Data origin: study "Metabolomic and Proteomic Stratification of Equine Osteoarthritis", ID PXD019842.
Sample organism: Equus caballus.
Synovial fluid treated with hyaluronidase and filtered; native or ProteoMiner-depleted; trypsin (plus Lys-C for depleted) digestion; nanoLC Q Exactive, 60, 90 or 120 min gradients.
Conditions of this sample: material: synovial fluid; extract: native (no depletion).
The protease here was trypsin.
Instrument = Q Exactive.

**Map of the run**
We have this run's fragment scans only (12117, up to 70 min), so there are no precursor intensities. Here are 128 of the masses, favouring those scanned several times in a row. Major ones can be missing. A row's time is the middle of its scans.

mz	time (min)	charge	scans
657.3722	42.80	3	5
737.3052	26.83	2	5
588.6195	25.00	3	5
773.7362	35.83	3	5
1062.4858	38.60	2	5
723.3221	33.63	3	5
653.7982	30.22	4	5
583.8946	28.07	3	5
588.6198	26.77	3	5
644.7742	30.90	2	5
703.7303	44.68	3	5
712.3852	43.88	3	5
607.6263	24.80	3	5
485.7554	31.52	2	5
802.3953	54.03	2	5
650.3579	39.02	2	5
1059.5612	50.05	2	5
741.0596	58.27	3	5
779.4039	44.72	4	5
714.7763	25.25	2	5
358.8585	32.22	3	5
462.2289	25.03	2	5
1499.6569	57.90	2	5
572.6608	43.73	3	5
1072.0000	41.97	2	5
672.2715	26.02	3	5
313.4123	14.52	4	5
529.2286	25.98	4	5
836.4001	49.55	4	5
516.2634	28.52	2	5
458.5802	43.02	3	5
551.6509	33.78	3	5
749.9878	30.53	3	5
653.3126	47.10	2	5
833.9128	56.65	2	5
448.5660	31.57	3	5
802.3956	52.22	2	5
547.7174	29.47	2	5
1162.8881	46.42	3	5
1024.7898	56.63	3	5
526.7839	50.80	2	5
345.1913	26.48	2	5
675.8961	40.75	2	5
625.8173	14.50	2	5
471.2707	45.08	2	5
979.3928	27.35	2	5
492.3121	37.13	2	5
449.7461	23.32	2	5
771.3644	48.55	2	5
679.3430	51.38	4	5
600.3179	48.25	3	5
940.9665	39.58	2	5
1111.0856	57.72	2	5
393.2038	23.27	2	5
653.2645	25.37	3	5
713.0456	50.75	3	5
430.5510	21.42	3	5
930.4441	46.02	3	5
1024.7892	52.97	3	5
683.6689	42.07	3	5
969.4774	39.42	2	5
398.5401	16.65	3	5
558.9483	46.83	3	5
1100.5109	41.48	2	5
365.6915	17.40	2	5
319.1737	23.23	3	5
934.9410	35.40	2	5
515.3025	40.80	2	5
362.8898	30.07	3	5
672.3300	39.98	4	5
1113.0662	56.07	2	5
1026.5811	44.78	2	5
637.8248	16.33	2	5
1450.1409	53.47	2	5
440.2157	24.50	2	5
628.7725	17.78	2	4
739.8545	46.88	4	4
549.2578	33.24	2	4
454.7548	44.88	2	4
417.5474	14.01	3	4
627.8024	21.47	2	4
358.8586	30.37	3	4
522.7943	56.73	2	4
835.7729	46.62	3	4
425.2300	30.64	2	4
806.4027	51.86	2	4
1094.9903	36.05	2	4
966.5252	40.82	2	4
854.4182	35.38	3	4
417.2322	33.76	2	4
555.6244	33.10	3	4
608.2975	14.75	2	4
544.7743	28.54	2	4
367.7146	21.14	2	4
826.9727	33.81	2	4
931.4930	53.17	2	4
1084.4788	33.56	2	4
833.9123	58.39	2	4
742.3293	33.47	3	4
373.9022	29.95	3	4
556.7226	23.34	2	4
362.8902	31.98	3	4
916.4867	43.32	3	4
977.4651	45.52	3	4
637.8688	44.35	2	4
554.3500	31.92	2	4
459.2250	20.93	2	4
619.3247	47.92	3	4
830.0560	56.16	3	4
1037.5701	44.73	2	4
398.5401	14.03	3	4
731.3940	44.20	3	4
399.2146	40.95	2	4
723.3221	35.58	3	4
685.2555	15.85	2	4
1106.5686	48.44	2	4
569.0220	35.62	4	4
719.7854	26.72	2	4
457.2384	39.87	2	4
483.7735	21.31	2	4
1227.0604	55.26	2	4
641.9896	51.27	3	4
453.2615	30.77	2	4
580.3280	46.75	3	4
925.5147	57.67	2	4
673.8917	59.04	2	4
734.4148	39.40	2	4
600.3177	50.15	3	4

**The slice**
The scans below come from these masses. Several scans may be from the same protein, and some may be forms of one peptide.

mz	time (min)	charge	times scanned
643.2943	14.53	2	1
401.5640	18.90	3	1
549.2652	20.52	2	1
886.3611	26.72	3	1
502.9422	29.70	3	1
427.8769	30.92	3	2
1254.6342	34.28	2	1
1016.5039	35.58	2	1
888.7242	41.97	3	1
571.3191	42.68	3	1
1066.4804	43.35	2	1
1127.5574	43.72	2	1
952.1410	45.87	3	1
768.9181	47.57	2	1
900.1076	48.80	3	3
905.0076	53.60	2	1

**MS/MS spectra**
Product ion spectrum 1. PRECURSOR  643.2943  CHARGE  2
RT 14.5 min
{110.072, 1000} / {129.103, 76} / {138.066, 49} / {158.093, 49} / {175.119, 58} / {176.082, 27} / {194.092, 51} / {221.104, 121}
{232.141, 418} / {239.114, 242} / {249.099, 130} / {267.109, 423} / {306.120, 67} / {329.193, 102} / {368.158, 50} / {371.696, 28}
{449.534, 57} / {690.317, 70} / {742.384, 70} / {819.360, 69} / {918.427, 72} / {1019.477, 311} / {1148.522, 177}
Possible peptides:
#1 HQ[+0.9840]TVEQNTDGR - 0.99
Peak assignments: imm H = 110.072, b2+ = 267.109, y2+ = 232.141, y9+ = 1019.477, a2+ = 239.114, y10+ = 1148.522, b2-H2O+ = 249.099, y8+ = 918.427, y6+ = 690.317, y7+ = 819.360, y1+ = 175.119, b3+ = 368.158, y1-NH3+ = 158.093

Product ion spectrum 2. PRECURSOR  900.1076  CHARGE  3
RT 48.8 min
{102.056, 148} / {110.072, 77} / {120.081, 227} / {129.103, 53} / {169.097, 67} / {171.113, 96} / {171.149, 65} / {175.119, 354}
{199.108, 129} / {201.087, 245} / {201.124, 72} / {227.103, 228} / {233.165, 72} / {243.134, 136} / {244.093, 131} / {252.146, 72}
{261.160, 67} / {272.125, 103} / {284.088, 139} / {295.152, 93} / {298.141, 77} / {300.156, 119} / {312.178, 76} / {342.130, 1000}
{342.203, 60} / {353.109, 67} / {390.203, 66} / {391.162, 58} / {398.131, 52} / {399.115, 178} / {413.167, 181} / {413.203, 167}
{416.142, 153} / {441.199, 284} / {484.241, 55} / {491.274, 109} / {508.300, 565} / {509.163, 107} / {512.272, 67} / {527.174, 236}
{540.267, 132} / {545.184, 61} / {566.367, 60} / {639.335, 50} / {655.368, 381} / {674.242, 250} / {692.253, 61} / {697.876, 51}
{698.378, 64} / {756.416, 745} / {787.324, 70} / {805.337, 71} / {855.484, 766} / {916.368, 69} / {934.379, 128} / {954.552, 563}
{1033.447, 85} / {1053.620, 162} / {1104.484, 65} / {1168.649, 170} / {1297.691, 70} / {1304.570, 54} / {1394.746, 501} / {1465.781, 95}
Possible peptides:
#1 EGDDQFLEVAEAPEDVVVTFPVHR - 0.99
Peak assignments: int PED = 342.130, y7+ = 855.484, y6+ = 756.416, y4+ = 508.300, y8+ = 954.552, y12+ = 1394.746, y5+ = 655.368, y1+ = 175.119, int PEDV = 441.199, b6-H2O+ = 674.242, int AE = 201.087, b5-H2O+ = 527.174, int PE = 227.103, imm F = 120.081, int APED = 413.167, b4-H2O+ = 399.115, y10+ = 1168.649, y9+ = 1053.620, int GDDQ = 416.142, a1+ = 102.056, b3-H2O+ = 284.088, int LE = 243.134, int PEDVV = 540.267, int DQ = 244.093, int PE-CO = 199.108, b8+ = 934.379, int EVA = 300.156, y4-NH3+ = 491.274, int AEA = 272.125, int VA = 171.113, y13+ = 1465.781, y2-NH3+ = 295.152, b9+ = 1033.447, imm H = 110.072, int EAP = 298.141, y2+ = 312.178, int VT = 201.124, int FL-CO = 233.165, b7+ = 805.337, b7-H2O+ = 787.324, y11+ = 1297.691, b8-H2O+ = 916.368, int FL = 261.160, int AP = 169.097, int FLE = 390.203, b10+ = 1104.484, y12++ 13C = 698.378, b5+ = 545.184, b6+ = 692.253, int LEV = 342.203, int DQF = 391.162, b12+ = 1304.570, y12++ = 697.876, int PEDVVV = 639.335

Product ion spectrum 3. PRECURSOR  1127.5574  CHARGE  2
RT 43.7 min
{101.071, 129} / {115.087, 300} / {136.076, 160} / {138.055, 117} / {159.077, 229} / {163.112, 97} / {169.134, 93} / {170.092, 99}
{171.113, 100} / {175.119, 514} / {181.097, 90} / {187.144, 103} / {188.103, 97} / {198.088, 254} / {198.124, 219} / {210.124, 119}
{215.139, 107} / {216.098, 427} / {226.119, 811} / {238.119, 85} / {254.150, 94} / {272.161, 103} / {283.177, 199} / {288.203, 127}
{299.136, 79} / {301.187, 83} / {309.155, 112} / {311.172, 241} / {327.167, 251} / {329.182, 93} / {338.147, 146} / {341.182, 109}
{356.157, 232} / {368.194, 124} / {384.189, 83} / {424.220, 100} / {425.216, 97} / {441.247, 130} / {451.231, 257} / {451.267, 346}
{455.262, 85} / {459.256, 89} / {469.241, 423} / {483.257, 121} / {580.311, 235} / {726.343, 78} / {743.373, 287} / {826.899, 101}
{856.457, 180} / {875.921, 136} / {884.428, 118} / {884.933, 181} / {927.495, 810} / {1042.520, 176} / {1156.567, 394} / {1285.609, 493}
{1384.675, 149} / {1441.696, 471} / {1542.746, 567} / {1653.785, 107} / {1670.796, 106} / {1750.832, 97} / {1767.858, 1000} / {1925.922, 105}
Possible peptides:
#1 GGTLGTPQTGVENDALYEYLR - 0.99
Peak assignments: y15+ = 1767.858, int PQ = 226.119, y7+ = 927.495, y13+ = 1542.746, y1+ = 175.119, y10+ = 1285.609, y12+ = 1441.696, b3+ = 216.098, b6-H2O+ = 469.241, y9+ = 1156.567, y3+ = 451.267, y5+ = 743.373, b3-H2O+ = 198.088, int TPQ = 327.167, b4-H2O+ = 311.172, y4+ = 580.311, int GT = 159.077, int PQ-CO = 198.124, y15++ 13C = 884.933, y6+ = 856.457, y8+ = 1042.520, imm Y = 136.076, y11+ = 1384.675, y15-NH3++ = 875.921, imm Q = 101.071, y2+ = 288.203, b5-H2O+ = 368.194, int PQTGV = 483.257, y15++ = 884.428, int TPQ-H2O = 309.155, int TL = 215.139, y14-NH3+ = 1653.785, y14+ = 1670.796, y17+ = 1925.922, int TL-CO = 187.144, int GTL = 272.161, y14-H2O++ = 826.899, int LG = 171.113, a3+ = 188.103, y15-NH3+ = 1750.832, int GTL-H2O = 254.150, b4+ = 329.182, int GTPQ = 384.189, a4+ = 301.187, y5-NH3+ = 726.343

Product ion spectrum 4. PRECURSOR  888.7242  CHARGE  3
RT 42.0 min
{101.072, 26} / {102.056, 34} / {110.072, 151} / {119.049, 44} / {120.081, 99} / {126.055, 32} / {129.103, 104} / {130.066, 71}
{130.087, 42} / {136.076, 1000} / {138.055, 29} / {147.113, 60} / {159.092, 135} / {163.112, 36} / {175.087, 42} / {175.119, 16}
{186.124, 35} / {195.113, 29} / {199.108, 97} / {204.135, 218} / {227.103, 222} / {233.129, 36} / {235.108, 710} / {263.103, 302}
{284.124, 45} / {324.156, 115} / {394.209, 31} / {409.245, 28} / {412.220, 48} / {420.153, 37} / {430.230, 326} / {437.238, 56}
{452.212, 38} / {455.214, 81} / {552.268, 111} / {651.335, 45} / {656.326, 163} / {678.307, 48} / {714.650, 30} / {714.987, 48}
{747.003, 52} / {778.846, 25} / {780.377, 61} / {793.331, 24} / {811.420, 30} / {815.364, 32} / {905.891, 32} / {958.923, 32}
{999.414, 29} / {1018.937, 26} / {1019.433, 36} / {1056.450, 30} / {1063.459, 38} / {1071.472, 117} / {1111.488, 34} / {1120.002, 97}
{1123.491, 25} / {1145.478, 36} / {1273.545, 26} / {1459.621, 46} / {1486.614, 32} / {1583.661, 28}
Possible peptides:
#1 DFYPPEIDVEWQSNEHPEPEGK and a sodium ion in place of a proton (+21.982 Da), position not fixed by the fragments - 0.90
Peak assignments: imm Y = 136.076, a2+ = 235.108, y4+ = 430.230, b2+ = 263.103, int PE = 227.103, y2+ = 204.135, imm H = 110.072, imm W = 159.092, y18++ = 1071.472, int PPE = 324.156, int PPEID = 552.268, y1-H2O+ = 129.103, imm F = 120.081, y19++ = 1120.002, int PE-CO = 199.108, int PEID = 455.214, y1+ = 147.113, int PPEI = 437.238, y19+++ = 747.003, y4-H2O+ = 412.220, y6+ = 678.307, y12+ = 1459.621, int PEG = 284.124, int PPEIDV = 651.335, y1-NH3+ = 130.087, y10+ = 1145.478, y2-H2O+ = 186.124, y19-NH3++ = 1111.488, imm E = 102.056, y7+ = 815.364, int PP = 195.113, imm Q = 101.072, y11+ = 1273.545

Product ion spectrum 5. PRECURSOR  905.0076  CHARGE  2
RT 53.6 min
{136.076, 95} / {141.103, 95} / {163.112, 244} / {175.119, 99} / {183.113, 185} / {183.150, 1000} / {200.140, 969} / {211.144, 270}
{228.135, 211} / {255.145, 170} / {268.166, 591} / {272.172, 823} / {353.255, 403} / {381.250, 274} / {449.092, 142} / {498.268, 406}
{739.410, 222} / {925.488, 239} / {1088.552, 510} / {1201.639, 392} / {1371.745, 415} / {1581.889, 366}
Possible peptides:
#1 NIPIGLLYWQLPEPR - 0.99
Peak assignments: int IP-CO = 183.150, a2+ = 200.140, y2+ = 272.172, int PIG = 268.166, y8+ = 1088.552, y11+ = 1371.745, y4+ = 498.268, y9+ = 1201.639, y13+ = 1581.889, int IPIG = 381.250, int IP = 211.144, y7+ = 925.488, y6+ = 739.410, b2+ = 228.135, y2-NH3+ = 255.145, y1+ = 175.119, imm Y = 136.076

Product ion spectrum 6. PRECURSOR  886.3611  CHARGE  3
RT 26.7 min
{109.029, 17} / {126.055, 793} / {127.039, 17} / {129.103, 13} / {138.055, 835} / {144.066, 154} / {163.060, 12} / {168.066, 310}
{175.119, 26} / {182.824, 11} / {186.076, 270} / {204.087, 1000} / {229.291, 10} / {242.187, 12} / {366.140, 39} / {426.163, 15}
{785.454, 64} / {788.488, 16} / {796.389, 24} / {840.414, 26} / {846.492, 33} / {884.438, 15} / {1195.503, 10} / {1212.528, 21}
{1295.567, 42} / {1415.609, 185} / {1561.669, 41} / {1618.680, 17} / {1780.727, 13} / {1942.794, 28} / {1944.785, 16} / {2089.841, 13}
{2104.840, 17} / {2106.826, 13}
Possible peptides: not identified

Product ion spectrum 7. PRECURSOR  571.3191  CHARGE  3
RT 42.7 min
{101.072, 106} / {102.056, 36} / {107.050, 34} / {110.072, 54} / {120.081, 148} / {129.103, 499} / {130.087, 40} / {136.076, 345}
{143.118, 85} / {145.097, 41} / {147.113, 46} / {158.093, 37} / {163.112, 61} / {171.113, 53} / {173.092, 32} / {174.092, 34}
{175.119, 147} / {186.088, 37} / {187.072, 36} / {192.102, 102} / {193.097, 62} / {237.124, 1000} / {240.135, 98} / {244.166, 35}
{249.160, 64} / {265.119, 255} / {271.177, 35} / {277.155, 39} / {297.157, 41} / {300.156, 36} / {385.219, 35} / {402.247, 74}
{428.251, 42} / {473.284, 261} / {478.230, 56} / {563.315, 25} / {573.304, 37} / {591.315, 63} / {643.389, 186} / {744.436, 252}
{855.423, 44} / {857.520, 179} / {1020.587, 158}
Possible peptides:
#1 TYLGEKYLTAVANLR - 0.99
Peak assignments: a2+ = 237.124, imm Y = 136.076, y4+ = 473.284, b2+ = 265.119, y7+ = 744.436, y6+ = 643.389, y8+ = 857.520, y9+ = 1020.587, y1+ = 175.119, int LG-CO = 143.118, y3+ = 402.247, int YL-CO = 249.160, int GEKY = 478.230, int LG = 171.113, b7+ = 855.423, int LGEK = 428.251, int TA-CO = 145.097, int YL = 277.155, y1-NH3+ = 158.093, int AN = 186.088, int LGE = 300.156, imm E = 102.056, int GE = 187.072, y3-NH3+ = 385.219, y2-NH3+ = 271.177, int TA = 173.092

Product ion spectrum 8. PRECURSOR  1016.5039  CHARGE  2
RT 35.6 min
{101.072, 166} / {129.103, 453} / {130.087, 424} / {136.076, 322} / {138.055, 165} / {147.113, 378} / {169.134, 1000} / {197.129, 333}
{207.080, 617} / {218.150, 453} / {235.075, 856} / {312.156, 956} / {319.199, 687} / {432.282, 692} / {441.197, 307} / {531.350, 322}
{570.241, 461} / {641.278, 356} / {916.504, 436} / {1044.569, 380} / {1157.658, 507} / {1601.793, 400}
Possible peptides:
#1 M[+15.9949]SPVDEEALQEQQVLTAK - 0.99
Peak assignments: int PV-CO = 169.134, int PVD = 312.156, b2+ = 235.075, y4+ = 432.282, y3+ = 319.199, a2+ = 207.080, y10+ = 1157.658, int PVDEE = 570.241, y1-H2O+ = 129.103, y2+ = 218.150, y8+ = 916.504, y1-NH3+ = 130.087, y14+ = 1601.793, y9+ = 1044.569, y1+ = 147.113, int PVDEEA = 641.278, int PV = 197.129, y5+ = 531.350, int PVDE = 441.197, imm Q = 101.072

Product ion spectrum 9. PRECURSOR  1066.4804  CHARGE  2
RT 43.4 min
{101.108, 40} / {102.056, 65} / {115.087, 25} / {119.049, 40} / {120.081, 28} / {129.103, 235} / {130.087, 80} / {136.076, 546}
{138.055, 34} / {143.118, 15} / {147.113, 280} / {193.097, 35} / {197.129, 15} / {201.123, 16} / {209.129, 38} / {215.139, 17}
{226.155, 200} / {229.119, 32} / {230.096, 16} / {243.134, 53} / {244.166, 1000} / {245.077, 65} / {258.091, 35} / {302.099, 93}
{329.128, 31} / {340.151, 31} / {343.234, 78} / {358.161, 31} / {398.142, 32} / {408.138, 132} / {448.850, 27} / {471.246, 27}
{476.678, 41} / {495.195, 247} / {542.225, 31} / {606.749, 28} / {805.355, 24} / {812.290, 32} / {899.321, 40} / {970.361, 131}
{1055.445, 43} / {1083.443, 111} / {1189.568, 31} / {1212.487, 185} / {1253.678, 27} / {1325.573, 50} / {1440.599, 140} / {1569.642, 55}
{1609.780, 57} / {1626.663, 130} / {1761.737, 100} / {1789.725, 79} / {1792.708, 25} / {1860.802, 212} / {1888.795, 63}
Possible peptides: none found

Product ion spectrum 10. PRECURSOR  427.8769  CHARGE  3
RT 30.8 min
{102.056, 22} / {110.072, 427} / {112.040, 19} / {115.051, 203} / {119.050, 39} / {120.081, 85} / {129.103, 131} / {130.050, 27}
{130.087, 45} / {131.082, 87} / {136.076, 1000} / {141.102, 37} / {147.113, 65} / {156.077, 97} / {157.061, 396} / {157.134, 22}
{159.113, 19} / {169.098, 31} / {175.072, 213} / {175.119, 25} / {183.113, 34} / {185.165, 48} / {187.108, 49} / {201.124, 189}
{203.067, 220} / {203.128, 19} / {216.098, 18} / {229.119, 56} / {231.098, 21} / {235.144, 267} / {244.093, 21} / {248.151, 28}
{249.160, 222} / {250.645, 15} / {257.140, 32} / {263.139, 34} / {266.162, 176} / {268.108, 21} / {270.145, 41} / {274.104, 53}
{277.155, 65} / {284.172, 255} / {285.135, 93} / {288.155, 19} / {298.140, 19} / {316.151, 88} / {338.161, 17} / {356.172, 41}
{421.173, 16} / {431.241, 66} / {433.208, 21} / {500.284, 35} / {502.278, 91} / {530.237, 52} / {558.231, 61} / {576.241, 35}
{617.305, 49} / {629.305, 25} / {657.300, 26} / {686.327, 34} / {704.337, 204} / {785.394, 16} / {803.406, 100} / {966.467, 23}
Possible peptides:
#1 SDLYVSDAFHK - 0.99
Peak assignments: imm Y = 136.076, imm H = 110.072, int YV-CO = 235.144, y2+ = 284.172, int LY-CO = 249.160, b2+ = 203.067, a2+ = 175.072, y6+ = 704.337, int DL-CO = 201.124, y2-H2O+ = 266.162, y1-H2O+ = 129.103, y7+ = 803.406, int FH = 285.135, y4+ = 502.278, b3+ = 316.151, imm F = 120.081, y3+ = 431.241, y1+ = 147.113, int LY = 277.155, int DL = 229.119, int SDA = 274.104, int VS = 187.108, y5+ = 617.305, y1-NH3+ = 130.087, int AFH = 356.172, y6-H2O+ = 686.327, int YV = 263.139, int FH-CO = 257.140, int VS-H2O = 169.098, y8+ = 966.467, a3+ = 288.155, b3-H2O+ = 298.140, int VS-CO = 159.113, y7-H2O+ = 785.394, int SDAF = 421.173

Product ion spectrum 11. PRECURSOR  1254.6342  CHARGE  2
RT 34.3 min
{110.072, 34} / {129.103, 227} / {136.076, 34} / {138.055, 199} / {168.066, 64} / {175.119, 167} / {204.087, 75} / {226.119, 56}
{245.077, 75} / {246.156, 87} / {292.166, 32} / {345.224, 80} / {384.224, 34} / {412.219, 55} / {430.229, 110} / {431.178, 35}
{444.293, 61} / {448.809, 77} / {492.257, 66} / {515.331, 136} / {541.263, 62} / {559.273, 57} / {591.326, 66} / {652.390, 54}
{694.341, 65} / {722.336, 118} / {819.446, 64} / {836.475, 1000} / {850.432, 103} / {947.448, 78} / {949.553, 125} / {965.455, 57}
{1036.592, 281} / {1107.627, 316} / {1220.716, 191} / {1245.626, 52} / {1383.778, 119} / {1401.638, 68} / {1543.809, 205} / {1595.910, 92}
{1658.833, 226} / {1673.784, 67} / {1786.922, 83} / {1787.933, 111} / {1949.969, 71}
Possible peptides:
#1 KSVDEYKDC[+57.0215]YLASIPSHAVVAR - 0.99
Peak assignments: y8+ = 836.475, y11+ = 1107.627, y10+ = 1036.592, y15+ = 1658.833, y14+ = 1543.809, y12+ = 1220.716, y1+ = 175.119, y5+ = 515.331, y9+ = 949.553, y13+ = 1383.778, b6+ = 722.336, y16+ 13C = 1787.933, b4+ = 430.229, b7+ = 850.432, y2+ = 246.156, y16+ = 1786.922, y3+ = 345.224, b8-H2O+ = 947.448, int DE = 245.077, b11+ = 1401.638, int PSHAVV = 591.326, int PSHAV = 492.257, a6+ = 694.341, y8-NH3+ = 819.446, b5-H2O+ = 541.263, y4+ = 444.293, b5+ = 559.273, b8+ = 965.455, b4-H2O+ = 412.219, y6+ = 652.390, precursor-H2O++ = 1245.626, int SVDE = 431.178, imm H = 110.072, imm Y = 136.076, int YK = 292.166

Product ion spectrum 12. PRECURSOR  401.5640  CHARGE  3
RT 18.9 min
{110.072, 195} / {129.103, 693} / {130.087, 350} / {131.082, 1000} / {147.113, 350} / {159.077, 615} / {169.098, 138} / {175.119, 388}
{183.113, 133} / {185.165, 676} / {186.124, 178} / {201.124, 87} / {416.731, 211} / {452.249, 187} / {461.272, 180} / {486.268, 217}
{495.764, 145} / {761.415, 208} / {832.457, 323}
Possible peptides:
#1 VLSAADK[+57.0215]TNVK - 0.50
#2 VLSAAD[+57.0215]KTNVK - 0.20
Too few site-determining ions to place the modification firmly.
Peak assignments (first sequence): int SA-CO = 131.082, y1-H2O+ = 129.103, a2+ = 185.165, int SA = 159.077, y1-NH3+ = 130.087, y1+ = 147.113, y7+ = 832.457, y7++ = 416.731, y6+ = 761.415, y8++ = 452.249, y4+ = 461.272, y9++ = 495.764, int LS-H2O = 183.113, int LS = 201.124

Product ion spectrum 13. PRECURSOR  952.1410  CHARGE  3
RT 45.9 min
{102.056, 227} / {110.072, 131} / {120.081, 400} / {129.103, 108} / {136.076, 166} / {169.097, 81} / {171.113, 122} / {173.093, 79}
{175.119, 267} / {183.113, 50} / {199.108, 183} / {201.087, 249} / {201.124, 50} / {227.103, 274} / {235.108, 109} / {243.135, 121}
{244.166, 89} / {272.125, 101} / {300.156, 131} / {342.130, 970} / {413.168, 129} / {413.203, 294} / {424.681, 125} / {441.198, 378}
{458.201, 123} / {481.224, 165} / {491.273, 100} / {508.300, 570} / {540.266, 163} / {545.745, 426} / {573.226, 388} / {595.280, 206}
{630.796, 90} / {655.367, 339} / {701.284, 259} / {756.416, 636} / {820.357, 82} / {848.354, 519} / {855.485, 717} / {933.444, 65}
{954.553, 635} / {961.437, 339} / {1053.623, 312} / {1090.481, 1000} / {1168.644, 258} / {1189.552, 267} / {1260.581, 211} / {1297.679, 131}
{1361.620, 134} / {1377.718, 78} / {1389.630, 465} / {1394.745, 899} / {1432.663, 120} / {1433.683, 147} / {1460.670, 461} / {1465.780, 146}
Relative to scan 2, the neutral mass is about 156.10 Da heavier. The peaks in common include scan 2's y5+, y6+, y7+, y8+, y9+, y10+, y12+ and y13+. Moved by the same mass: that scan's b5+ to 701.284 (b6+ here), b6+ to 848.354 (b7+ here), b7+ to 961.437 (b8+ here), b8+ to 1090.481 (b9+ here), b9+ to 1189.552 (b10+ here).
Possible peptides:
#1 REGDDQFLEVAEAPEDVVVTFPVHR - 0.99
Peak assignments: b9+ = 1090.481, int PED = 342.130, y12+ = 1394.745, y7+ = 855.485, y6+ = 756.416, y8+ = 954.553, y4+ = 508.300, b7+ = 848.354, b12+ = 1389.630, b13+ = 1460.670, b9++ = 545.745, imm F = 120.081, b5+ = 573.226, int PEDV = 441.198, b8+ = 961.437, y5+ = 655.367, y9+ = 1053.623, int PE = 227.103, y1+ = 175.119, b10+ = 1189.552, b6+ = 701.284, y10+ = 1168.644, int AE = 201.087, imm E = 102.056, b11+ = 1260.581, b10++ = 595.280, int PE-CO = 199.108, b8++ = 481.224, int PEDVV = 540.266, y13+ = 1465.780, int EVA = 300.156, imm H = 110.072, int APED = 413.168, b7++ = 424.681, b4+ = 458.201, int VA = 171.113, int LE = 243.135, a13+ = 1432.663, int AEA = 272.125, y4-NH3+ = 491.273, b11++ = 630.796, a7+ = 820.357, int AP = 169.097, int AE-CO = 173.093, y12-NH3+ = 1377.718, a8+ = 933.444, int VT-H2O = 183.113, int VT = 201.124

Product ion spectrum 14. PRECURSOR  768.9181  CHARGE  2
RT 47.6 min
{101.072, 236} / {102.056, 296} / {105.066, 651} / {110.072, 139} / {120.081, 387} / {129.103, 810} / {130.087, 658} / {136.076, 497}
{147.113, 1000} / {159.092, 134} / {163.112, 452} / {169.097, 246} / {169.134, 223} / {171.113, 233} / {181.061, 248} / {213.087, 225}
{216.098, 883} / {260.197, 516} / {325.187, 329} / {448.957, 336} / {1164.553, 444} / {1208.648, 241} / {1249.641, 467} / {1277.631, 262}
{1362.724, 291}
Possible peptides:
#1 SQLDSLAQEVALLK with a sodium ion in place of a proton (+21.982 Da); the site is not settled - 0.40
#2 SRGMKFAEEQLLK - 0.15
The fragments do not clearly separate these candidates.
Peak assignments (first sequence): y1+ = 147.113, b2+ = 216.098, y1-H2O+ = 129.103, y1-NH3+ = 130.087, y2+ = 260.197, a12+ = 1249.641, b11+ = 1164.553, imm E = 102.056, b12+ = 1277.631, y11+ = 1208.648, imm Q = 101.072

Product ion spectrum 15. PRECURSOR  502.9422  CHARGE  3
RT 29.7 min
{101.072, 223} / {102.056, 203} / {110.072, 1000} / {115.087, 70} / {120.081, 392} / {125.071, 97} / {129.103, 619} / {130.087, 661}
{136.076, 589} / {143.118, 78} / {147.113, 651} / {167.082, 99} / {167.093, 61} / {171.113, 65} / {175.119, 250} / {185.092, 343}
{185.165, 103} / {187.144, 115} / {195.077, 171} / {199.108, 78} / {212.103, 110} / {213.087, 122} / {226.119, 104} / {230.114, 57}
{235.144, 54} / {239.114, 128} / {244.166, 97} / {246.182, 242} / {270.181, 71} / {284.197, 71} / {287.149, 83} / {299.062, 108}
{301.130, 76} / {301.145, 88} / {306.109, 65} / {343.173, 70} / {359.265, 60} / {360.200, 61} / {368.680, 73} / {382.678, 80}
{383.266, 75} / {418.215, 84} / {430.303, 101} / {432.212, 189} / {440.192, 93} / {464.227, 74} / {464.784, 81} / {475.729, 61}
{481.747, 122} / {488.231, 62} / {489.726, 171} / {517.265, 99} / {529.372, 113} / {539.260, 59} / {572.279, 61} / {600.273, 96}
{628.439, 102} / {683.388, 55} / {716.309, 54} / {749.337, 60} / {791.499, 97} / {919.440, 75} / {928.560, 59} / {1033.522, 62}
Possible peptides:
#1 DPQTHHYVVALVK - 0.99
Peak assignments: imm H = 110.072, y1-NH3+ = 130.087, y1+ = 147.113, y1-H2O+ = 129.103, imm Y = 136.076, a2+ = 185.092, y2+ = 246.182, imm Q = 101.072, b2-H2O+ = 195.077, b8++ = 489.726, int TH = 239.114, b2+ = 213.087, y5+ = 529.372, int QT-H2O = 212.103, int PQ = 226.119, y6+ = 628.439, y4+ = 430.303, y7+ = 791.499, b7++ = 440.192, y8++ = 464.784, int VA-CO = 143.118, int HY = 301.130, int VVAL = 383.266, int PQTH = 464.227, int VAL = 284.197, int VVA = 270.181, int VA = 171.113, y3+ = 359.265, b9++ = 539.260, y8+ = 928.560, int QT = 230.114, b6+ = 716.309

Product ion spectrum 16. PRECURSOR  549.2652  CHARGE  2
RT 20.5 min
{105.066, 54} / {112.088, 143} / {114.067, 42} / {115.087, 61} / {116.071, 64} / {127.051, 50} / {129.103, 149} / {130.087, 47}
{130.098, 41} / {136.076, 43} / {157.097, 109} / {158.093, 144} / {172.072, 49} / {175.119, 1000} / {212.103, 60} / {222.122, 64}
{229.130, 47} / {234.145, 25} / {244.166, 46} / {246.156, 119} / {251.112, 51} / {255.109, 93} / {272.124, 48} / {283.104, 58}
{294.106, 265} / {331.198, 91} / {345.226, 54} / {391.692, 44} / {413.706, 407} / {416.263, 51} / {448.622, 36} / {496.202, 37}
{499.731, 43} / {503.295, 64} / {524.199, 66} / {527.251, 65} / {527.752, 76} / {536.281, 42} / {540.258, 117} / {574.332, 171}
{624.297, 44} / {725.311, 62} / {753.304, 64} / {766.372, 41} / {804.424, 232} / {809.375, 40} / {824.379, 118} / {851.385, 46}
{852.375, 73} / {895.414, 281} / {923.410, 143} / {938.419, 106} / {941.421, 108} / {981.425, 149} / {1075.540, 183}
Possible peptides:
#1 VGDTEASAVAR, carrying a sodium ion in place of a proton (+21.982 Da) at an undetermined site - 0.90
Peak assignments: y1+ = 175.119, a10+ = 895.414, b3+ = 294.106, y8+ = 804.424, y6+ = 574.332, y10-NH3+ = 981.425, a2+ = 129.103, y1-NH3+ = 158.093, imm R-NH3 = 112.088, b10+ = 923.410, y2+ = 246.156, a9+ = 824.379, precursor-H2O++ = 540.258, b2+ = 157.097, b9+ = 852.375, b5+ = 524.199, y5+ = 503.295, b8+ = 753.304, a8+ = 725.311, y3+ = 345.226, y4+ = 416.263, y2-NH3+ = 229.130, y10++ = 499.731, a5+ = 496.202

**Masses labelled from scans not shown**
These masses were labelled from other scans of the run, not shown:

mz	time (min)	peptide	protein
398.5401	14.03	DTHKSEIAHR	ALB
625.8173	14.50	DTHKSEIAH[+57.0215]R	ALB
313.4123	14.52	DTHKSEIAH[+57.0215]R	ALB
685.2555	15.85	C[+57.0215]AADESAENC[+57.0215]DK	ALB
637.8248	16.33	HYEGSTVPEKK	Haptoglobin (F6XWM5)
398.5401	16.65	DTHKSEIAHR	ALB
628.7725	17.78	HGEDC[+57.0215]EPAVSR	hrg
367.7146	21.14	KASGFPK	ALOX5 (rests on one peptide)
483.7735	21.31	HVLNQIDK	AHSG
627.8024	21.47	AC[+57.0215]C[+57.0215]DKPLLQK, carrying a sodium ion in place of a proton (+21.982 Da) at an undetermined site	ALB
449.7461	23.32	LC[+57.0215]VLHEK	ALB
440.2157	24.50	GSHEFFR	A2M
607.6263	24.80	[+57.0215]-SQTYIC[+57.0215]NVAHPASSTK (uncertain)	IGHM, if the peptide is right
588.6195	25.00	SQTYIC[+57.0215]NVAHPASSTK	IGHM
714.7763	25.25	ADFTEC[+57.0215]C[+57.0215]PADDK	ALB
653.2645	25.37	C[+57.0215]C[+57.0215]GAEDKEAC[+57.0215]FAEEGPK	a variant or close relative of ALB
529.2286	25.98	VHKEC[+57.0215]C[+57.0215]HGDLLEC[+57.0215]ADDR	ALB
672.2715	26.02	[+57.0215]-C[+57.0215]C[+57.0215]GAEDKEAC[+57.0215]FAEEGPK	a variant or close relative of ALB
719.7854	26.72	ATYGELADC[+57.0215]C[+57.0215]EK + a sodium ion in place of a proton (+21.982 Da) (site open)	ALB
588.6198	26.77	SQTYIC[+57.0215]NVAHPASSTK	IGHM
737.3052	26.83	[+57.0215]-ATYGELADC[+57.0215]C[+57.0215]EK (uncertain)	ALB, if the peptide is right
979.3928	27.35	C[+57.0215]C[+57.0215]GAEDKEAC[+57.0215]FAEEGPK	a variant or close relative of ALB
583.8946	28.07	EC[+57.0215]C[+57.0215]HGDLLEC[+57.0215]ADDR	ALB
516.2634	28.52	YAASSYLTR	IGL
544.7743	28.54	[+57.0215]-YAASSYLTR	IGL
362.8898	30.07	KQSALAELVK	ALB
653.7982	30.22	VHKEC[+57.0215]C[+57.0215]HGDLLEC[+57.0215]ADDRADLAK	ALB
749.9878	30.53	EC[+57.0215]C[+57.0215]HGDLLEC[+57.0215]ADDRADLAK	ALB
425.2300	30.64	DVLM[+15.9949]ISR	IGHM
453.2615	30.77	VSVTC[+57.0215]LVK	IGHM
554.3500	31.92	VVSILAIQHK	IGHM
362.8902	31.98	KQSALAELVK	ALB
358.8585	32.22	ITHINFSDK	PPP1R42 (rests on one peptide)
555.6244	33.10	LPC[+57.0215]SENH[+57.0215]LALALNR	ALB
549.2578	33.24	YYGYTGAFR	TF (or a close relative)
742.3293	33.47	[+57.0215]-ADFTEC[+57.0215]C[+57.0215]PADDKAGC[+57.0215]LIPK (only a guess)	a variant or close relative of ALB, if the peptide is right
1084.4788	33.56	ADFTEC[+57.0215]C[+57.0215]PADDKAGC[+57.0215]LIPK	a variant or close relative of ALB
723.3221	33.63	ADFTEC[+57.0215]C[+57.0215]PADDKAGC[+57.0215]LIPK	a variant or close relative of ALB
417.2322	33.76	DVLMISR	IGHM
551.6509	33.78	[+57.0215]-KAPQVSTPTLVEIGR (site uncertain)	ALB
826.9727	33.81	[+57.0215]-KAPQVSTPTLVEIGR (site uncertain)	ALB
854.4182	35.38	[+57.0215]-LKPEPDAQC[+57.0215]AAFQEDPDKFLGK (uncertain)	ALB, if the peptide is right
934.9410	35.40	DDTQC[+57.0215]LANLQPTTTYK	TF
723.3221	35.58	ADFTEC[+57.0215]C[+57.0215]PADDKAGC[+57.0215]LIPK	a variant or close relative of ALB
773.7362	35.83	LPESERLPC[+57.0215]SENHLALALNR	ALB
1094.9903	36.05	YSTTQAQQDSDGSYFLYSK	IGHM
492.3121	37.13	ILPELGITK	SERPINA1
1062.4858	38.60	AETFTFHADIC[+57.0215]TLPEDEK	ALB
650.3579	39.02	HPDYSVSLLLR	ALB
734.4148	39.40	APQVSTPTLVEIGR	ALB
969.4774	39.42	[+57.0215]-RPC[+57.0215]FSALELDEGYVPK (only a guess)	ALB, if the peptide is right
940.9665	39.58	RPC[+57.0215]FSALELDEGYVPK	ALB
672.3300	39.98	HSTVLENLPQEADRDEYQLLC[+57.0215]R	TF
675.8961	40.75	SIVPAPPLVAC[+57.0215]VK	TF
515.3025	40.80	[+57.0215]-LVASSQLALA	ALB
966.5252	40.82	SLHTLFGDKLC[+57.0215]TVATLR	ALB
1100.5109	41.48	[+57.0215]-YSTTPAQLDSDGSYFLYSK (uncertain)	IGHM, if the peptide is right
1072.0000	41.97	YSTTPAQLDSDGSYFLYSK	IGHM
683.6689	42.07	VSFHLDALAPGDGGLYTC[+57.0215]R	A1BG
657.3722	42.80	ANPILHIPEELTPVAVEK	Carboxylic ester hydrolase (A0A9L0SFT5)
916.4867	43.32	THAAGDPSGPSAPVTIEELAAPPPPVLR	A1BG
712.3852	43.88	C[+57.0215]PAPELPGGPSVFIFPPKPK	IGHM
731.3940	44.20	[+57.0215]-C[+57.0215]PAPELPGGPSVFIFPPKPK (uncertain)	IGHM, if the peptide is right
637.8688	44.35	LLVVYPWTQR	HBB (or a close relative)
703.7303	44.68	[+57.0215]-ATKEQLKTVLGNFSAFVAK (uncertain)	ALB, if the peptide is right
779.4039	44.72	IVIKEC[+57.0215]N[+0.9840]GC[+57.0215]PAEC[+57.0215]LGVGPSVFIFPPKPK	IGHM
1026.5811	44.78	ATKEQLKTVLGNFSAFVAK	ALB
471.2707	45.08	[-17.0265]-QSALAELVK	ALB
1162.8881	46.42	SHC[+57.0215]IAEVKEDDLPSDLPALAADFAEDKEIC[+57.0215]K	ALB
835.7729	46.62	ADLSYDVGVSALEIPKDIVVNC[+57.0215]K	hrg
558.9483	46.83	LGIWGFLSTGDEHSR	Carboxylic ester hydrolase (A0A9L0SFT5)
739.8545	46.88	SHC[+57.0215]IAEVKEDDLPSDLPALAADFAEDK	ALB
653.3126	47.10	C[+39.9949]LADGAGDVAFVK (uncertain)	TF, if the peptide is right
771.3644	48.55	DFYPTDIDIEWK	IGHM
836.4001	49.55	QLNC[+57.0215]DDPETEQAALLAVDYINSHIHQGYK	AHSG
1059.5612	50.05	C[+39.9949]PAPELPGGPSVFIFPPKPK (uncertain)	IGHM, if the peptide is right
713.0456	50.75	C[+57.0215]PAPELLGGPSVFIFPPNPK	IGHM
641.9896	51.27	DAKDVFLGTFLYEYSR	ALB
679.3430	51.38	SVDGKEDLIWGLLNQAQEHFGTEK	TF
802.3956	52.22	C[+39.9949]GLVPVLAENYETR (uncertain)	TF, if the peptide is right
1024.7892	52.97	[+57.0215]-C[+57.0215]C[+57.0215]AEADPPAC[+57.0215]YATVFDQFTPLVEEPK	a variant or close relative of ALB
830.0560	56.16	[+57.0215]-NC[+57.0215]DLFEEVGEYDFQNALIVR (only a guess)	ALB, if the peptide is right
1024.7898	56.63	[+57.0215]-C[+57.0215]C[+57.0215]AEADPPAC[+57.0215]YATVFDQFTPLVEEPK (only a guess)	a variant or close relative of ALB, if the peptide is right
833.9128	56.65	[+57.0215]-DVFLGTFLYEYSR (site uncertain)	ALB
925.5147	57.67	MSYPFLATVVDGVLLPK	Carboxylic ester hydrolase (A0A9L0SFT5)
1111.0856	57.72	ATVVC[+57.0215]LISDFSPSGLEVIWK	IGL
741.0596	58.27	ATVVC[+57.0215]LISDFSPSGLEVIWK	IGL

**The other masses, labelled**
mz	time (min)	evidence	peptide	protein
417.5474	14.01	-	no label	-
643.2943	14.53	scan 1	HQ[+0.9840]TVEQNTDGR	TF
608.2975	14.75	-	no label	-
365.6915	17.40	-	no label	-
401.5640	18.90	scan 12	VLSAADK[+57.0215]TNVK (uncertain)	HBA (or a close relative), if the peptide is right
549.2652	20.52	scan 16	VGDTEASAVAR plus a sodium ion in place of a proton (+21.982 Da), site not determined	A1BG
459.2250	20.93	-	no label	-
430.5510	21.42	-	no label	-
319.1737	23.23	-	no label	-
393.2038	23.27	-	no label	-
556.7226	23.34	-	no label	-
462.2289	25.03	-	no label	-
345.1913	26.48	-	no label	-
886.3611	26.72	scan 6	no label	-
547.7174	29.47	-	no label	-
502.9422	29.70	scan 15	DPQTHHYVVALVK	a variant or close relative of TF
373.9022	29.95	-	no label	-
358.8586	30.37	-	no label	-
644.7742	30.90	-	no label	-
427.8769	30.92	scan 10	SDLYVSDAFHK	SERPINC1
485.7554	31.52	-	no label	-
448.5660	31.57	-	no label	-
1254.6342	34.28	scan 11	KSVDEYKDC[+57.0215]YLASIPSHAVVAR	TF
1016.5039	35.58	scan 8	M[+15.9949]SPVDEEALQEQQVLTAK	AGT
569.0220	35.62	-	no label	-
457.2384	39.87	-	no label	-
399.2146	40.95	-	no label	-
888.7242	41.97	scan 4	DFYPPEIDVEWQSNEHPEPEGK plus a sodium ion in place of a proton (+21.982 Da), site not determined	IGHM
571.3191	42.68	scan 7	TYLGEKYLTAVANLR	TF
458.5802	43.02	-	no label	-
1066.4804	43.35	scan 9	no label	-
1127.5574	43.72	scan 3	GGTLGTPQTGVENDALYEYLR	CLEC3B
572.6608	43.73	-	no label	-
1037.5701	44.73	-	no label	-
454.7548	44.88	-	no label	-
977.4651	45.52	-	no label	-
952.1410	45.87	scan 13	REGDDQFLEVAEAPEDVVVTFPVHR	A1BG
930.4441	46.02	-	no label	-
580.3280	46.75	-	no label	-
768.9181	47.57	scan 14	SQLDSLAQEVALLK and a sodium ion in place of a proton (+21.982 Da), position not fixed by the fragments (only a guess)	CLEC3B, if the peptide is right
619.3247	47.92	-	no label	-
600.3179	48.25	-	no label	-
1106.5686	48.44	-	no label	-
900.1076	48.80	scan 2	EGDDQFLEVAEAPEDVVVTFPVHR	A1BG
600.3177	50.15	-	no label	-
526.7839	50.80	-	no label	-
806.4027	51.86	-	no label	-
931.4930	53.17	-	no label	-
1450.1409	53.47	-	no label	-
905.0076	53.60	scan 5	NIPIGLLYWQLPEPR	TF
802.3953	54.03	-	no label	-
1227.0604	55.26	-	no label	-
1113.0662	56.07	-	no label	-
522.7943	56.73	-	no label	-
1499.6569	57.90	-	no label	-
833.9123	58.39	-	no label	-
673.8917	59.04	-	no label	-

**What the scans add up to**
- Scans 1, 5, 7, 11 and 15: 5 peptides of Serotransferrin (TF, P27425) or of its close relatives.
- Scans 2, 13 and 16: 3 peptides of Alpha-1-B glycoprotein (A1BG, F6VJR6). These scans cover residues 155-179 and 447-457 of its 506 residues.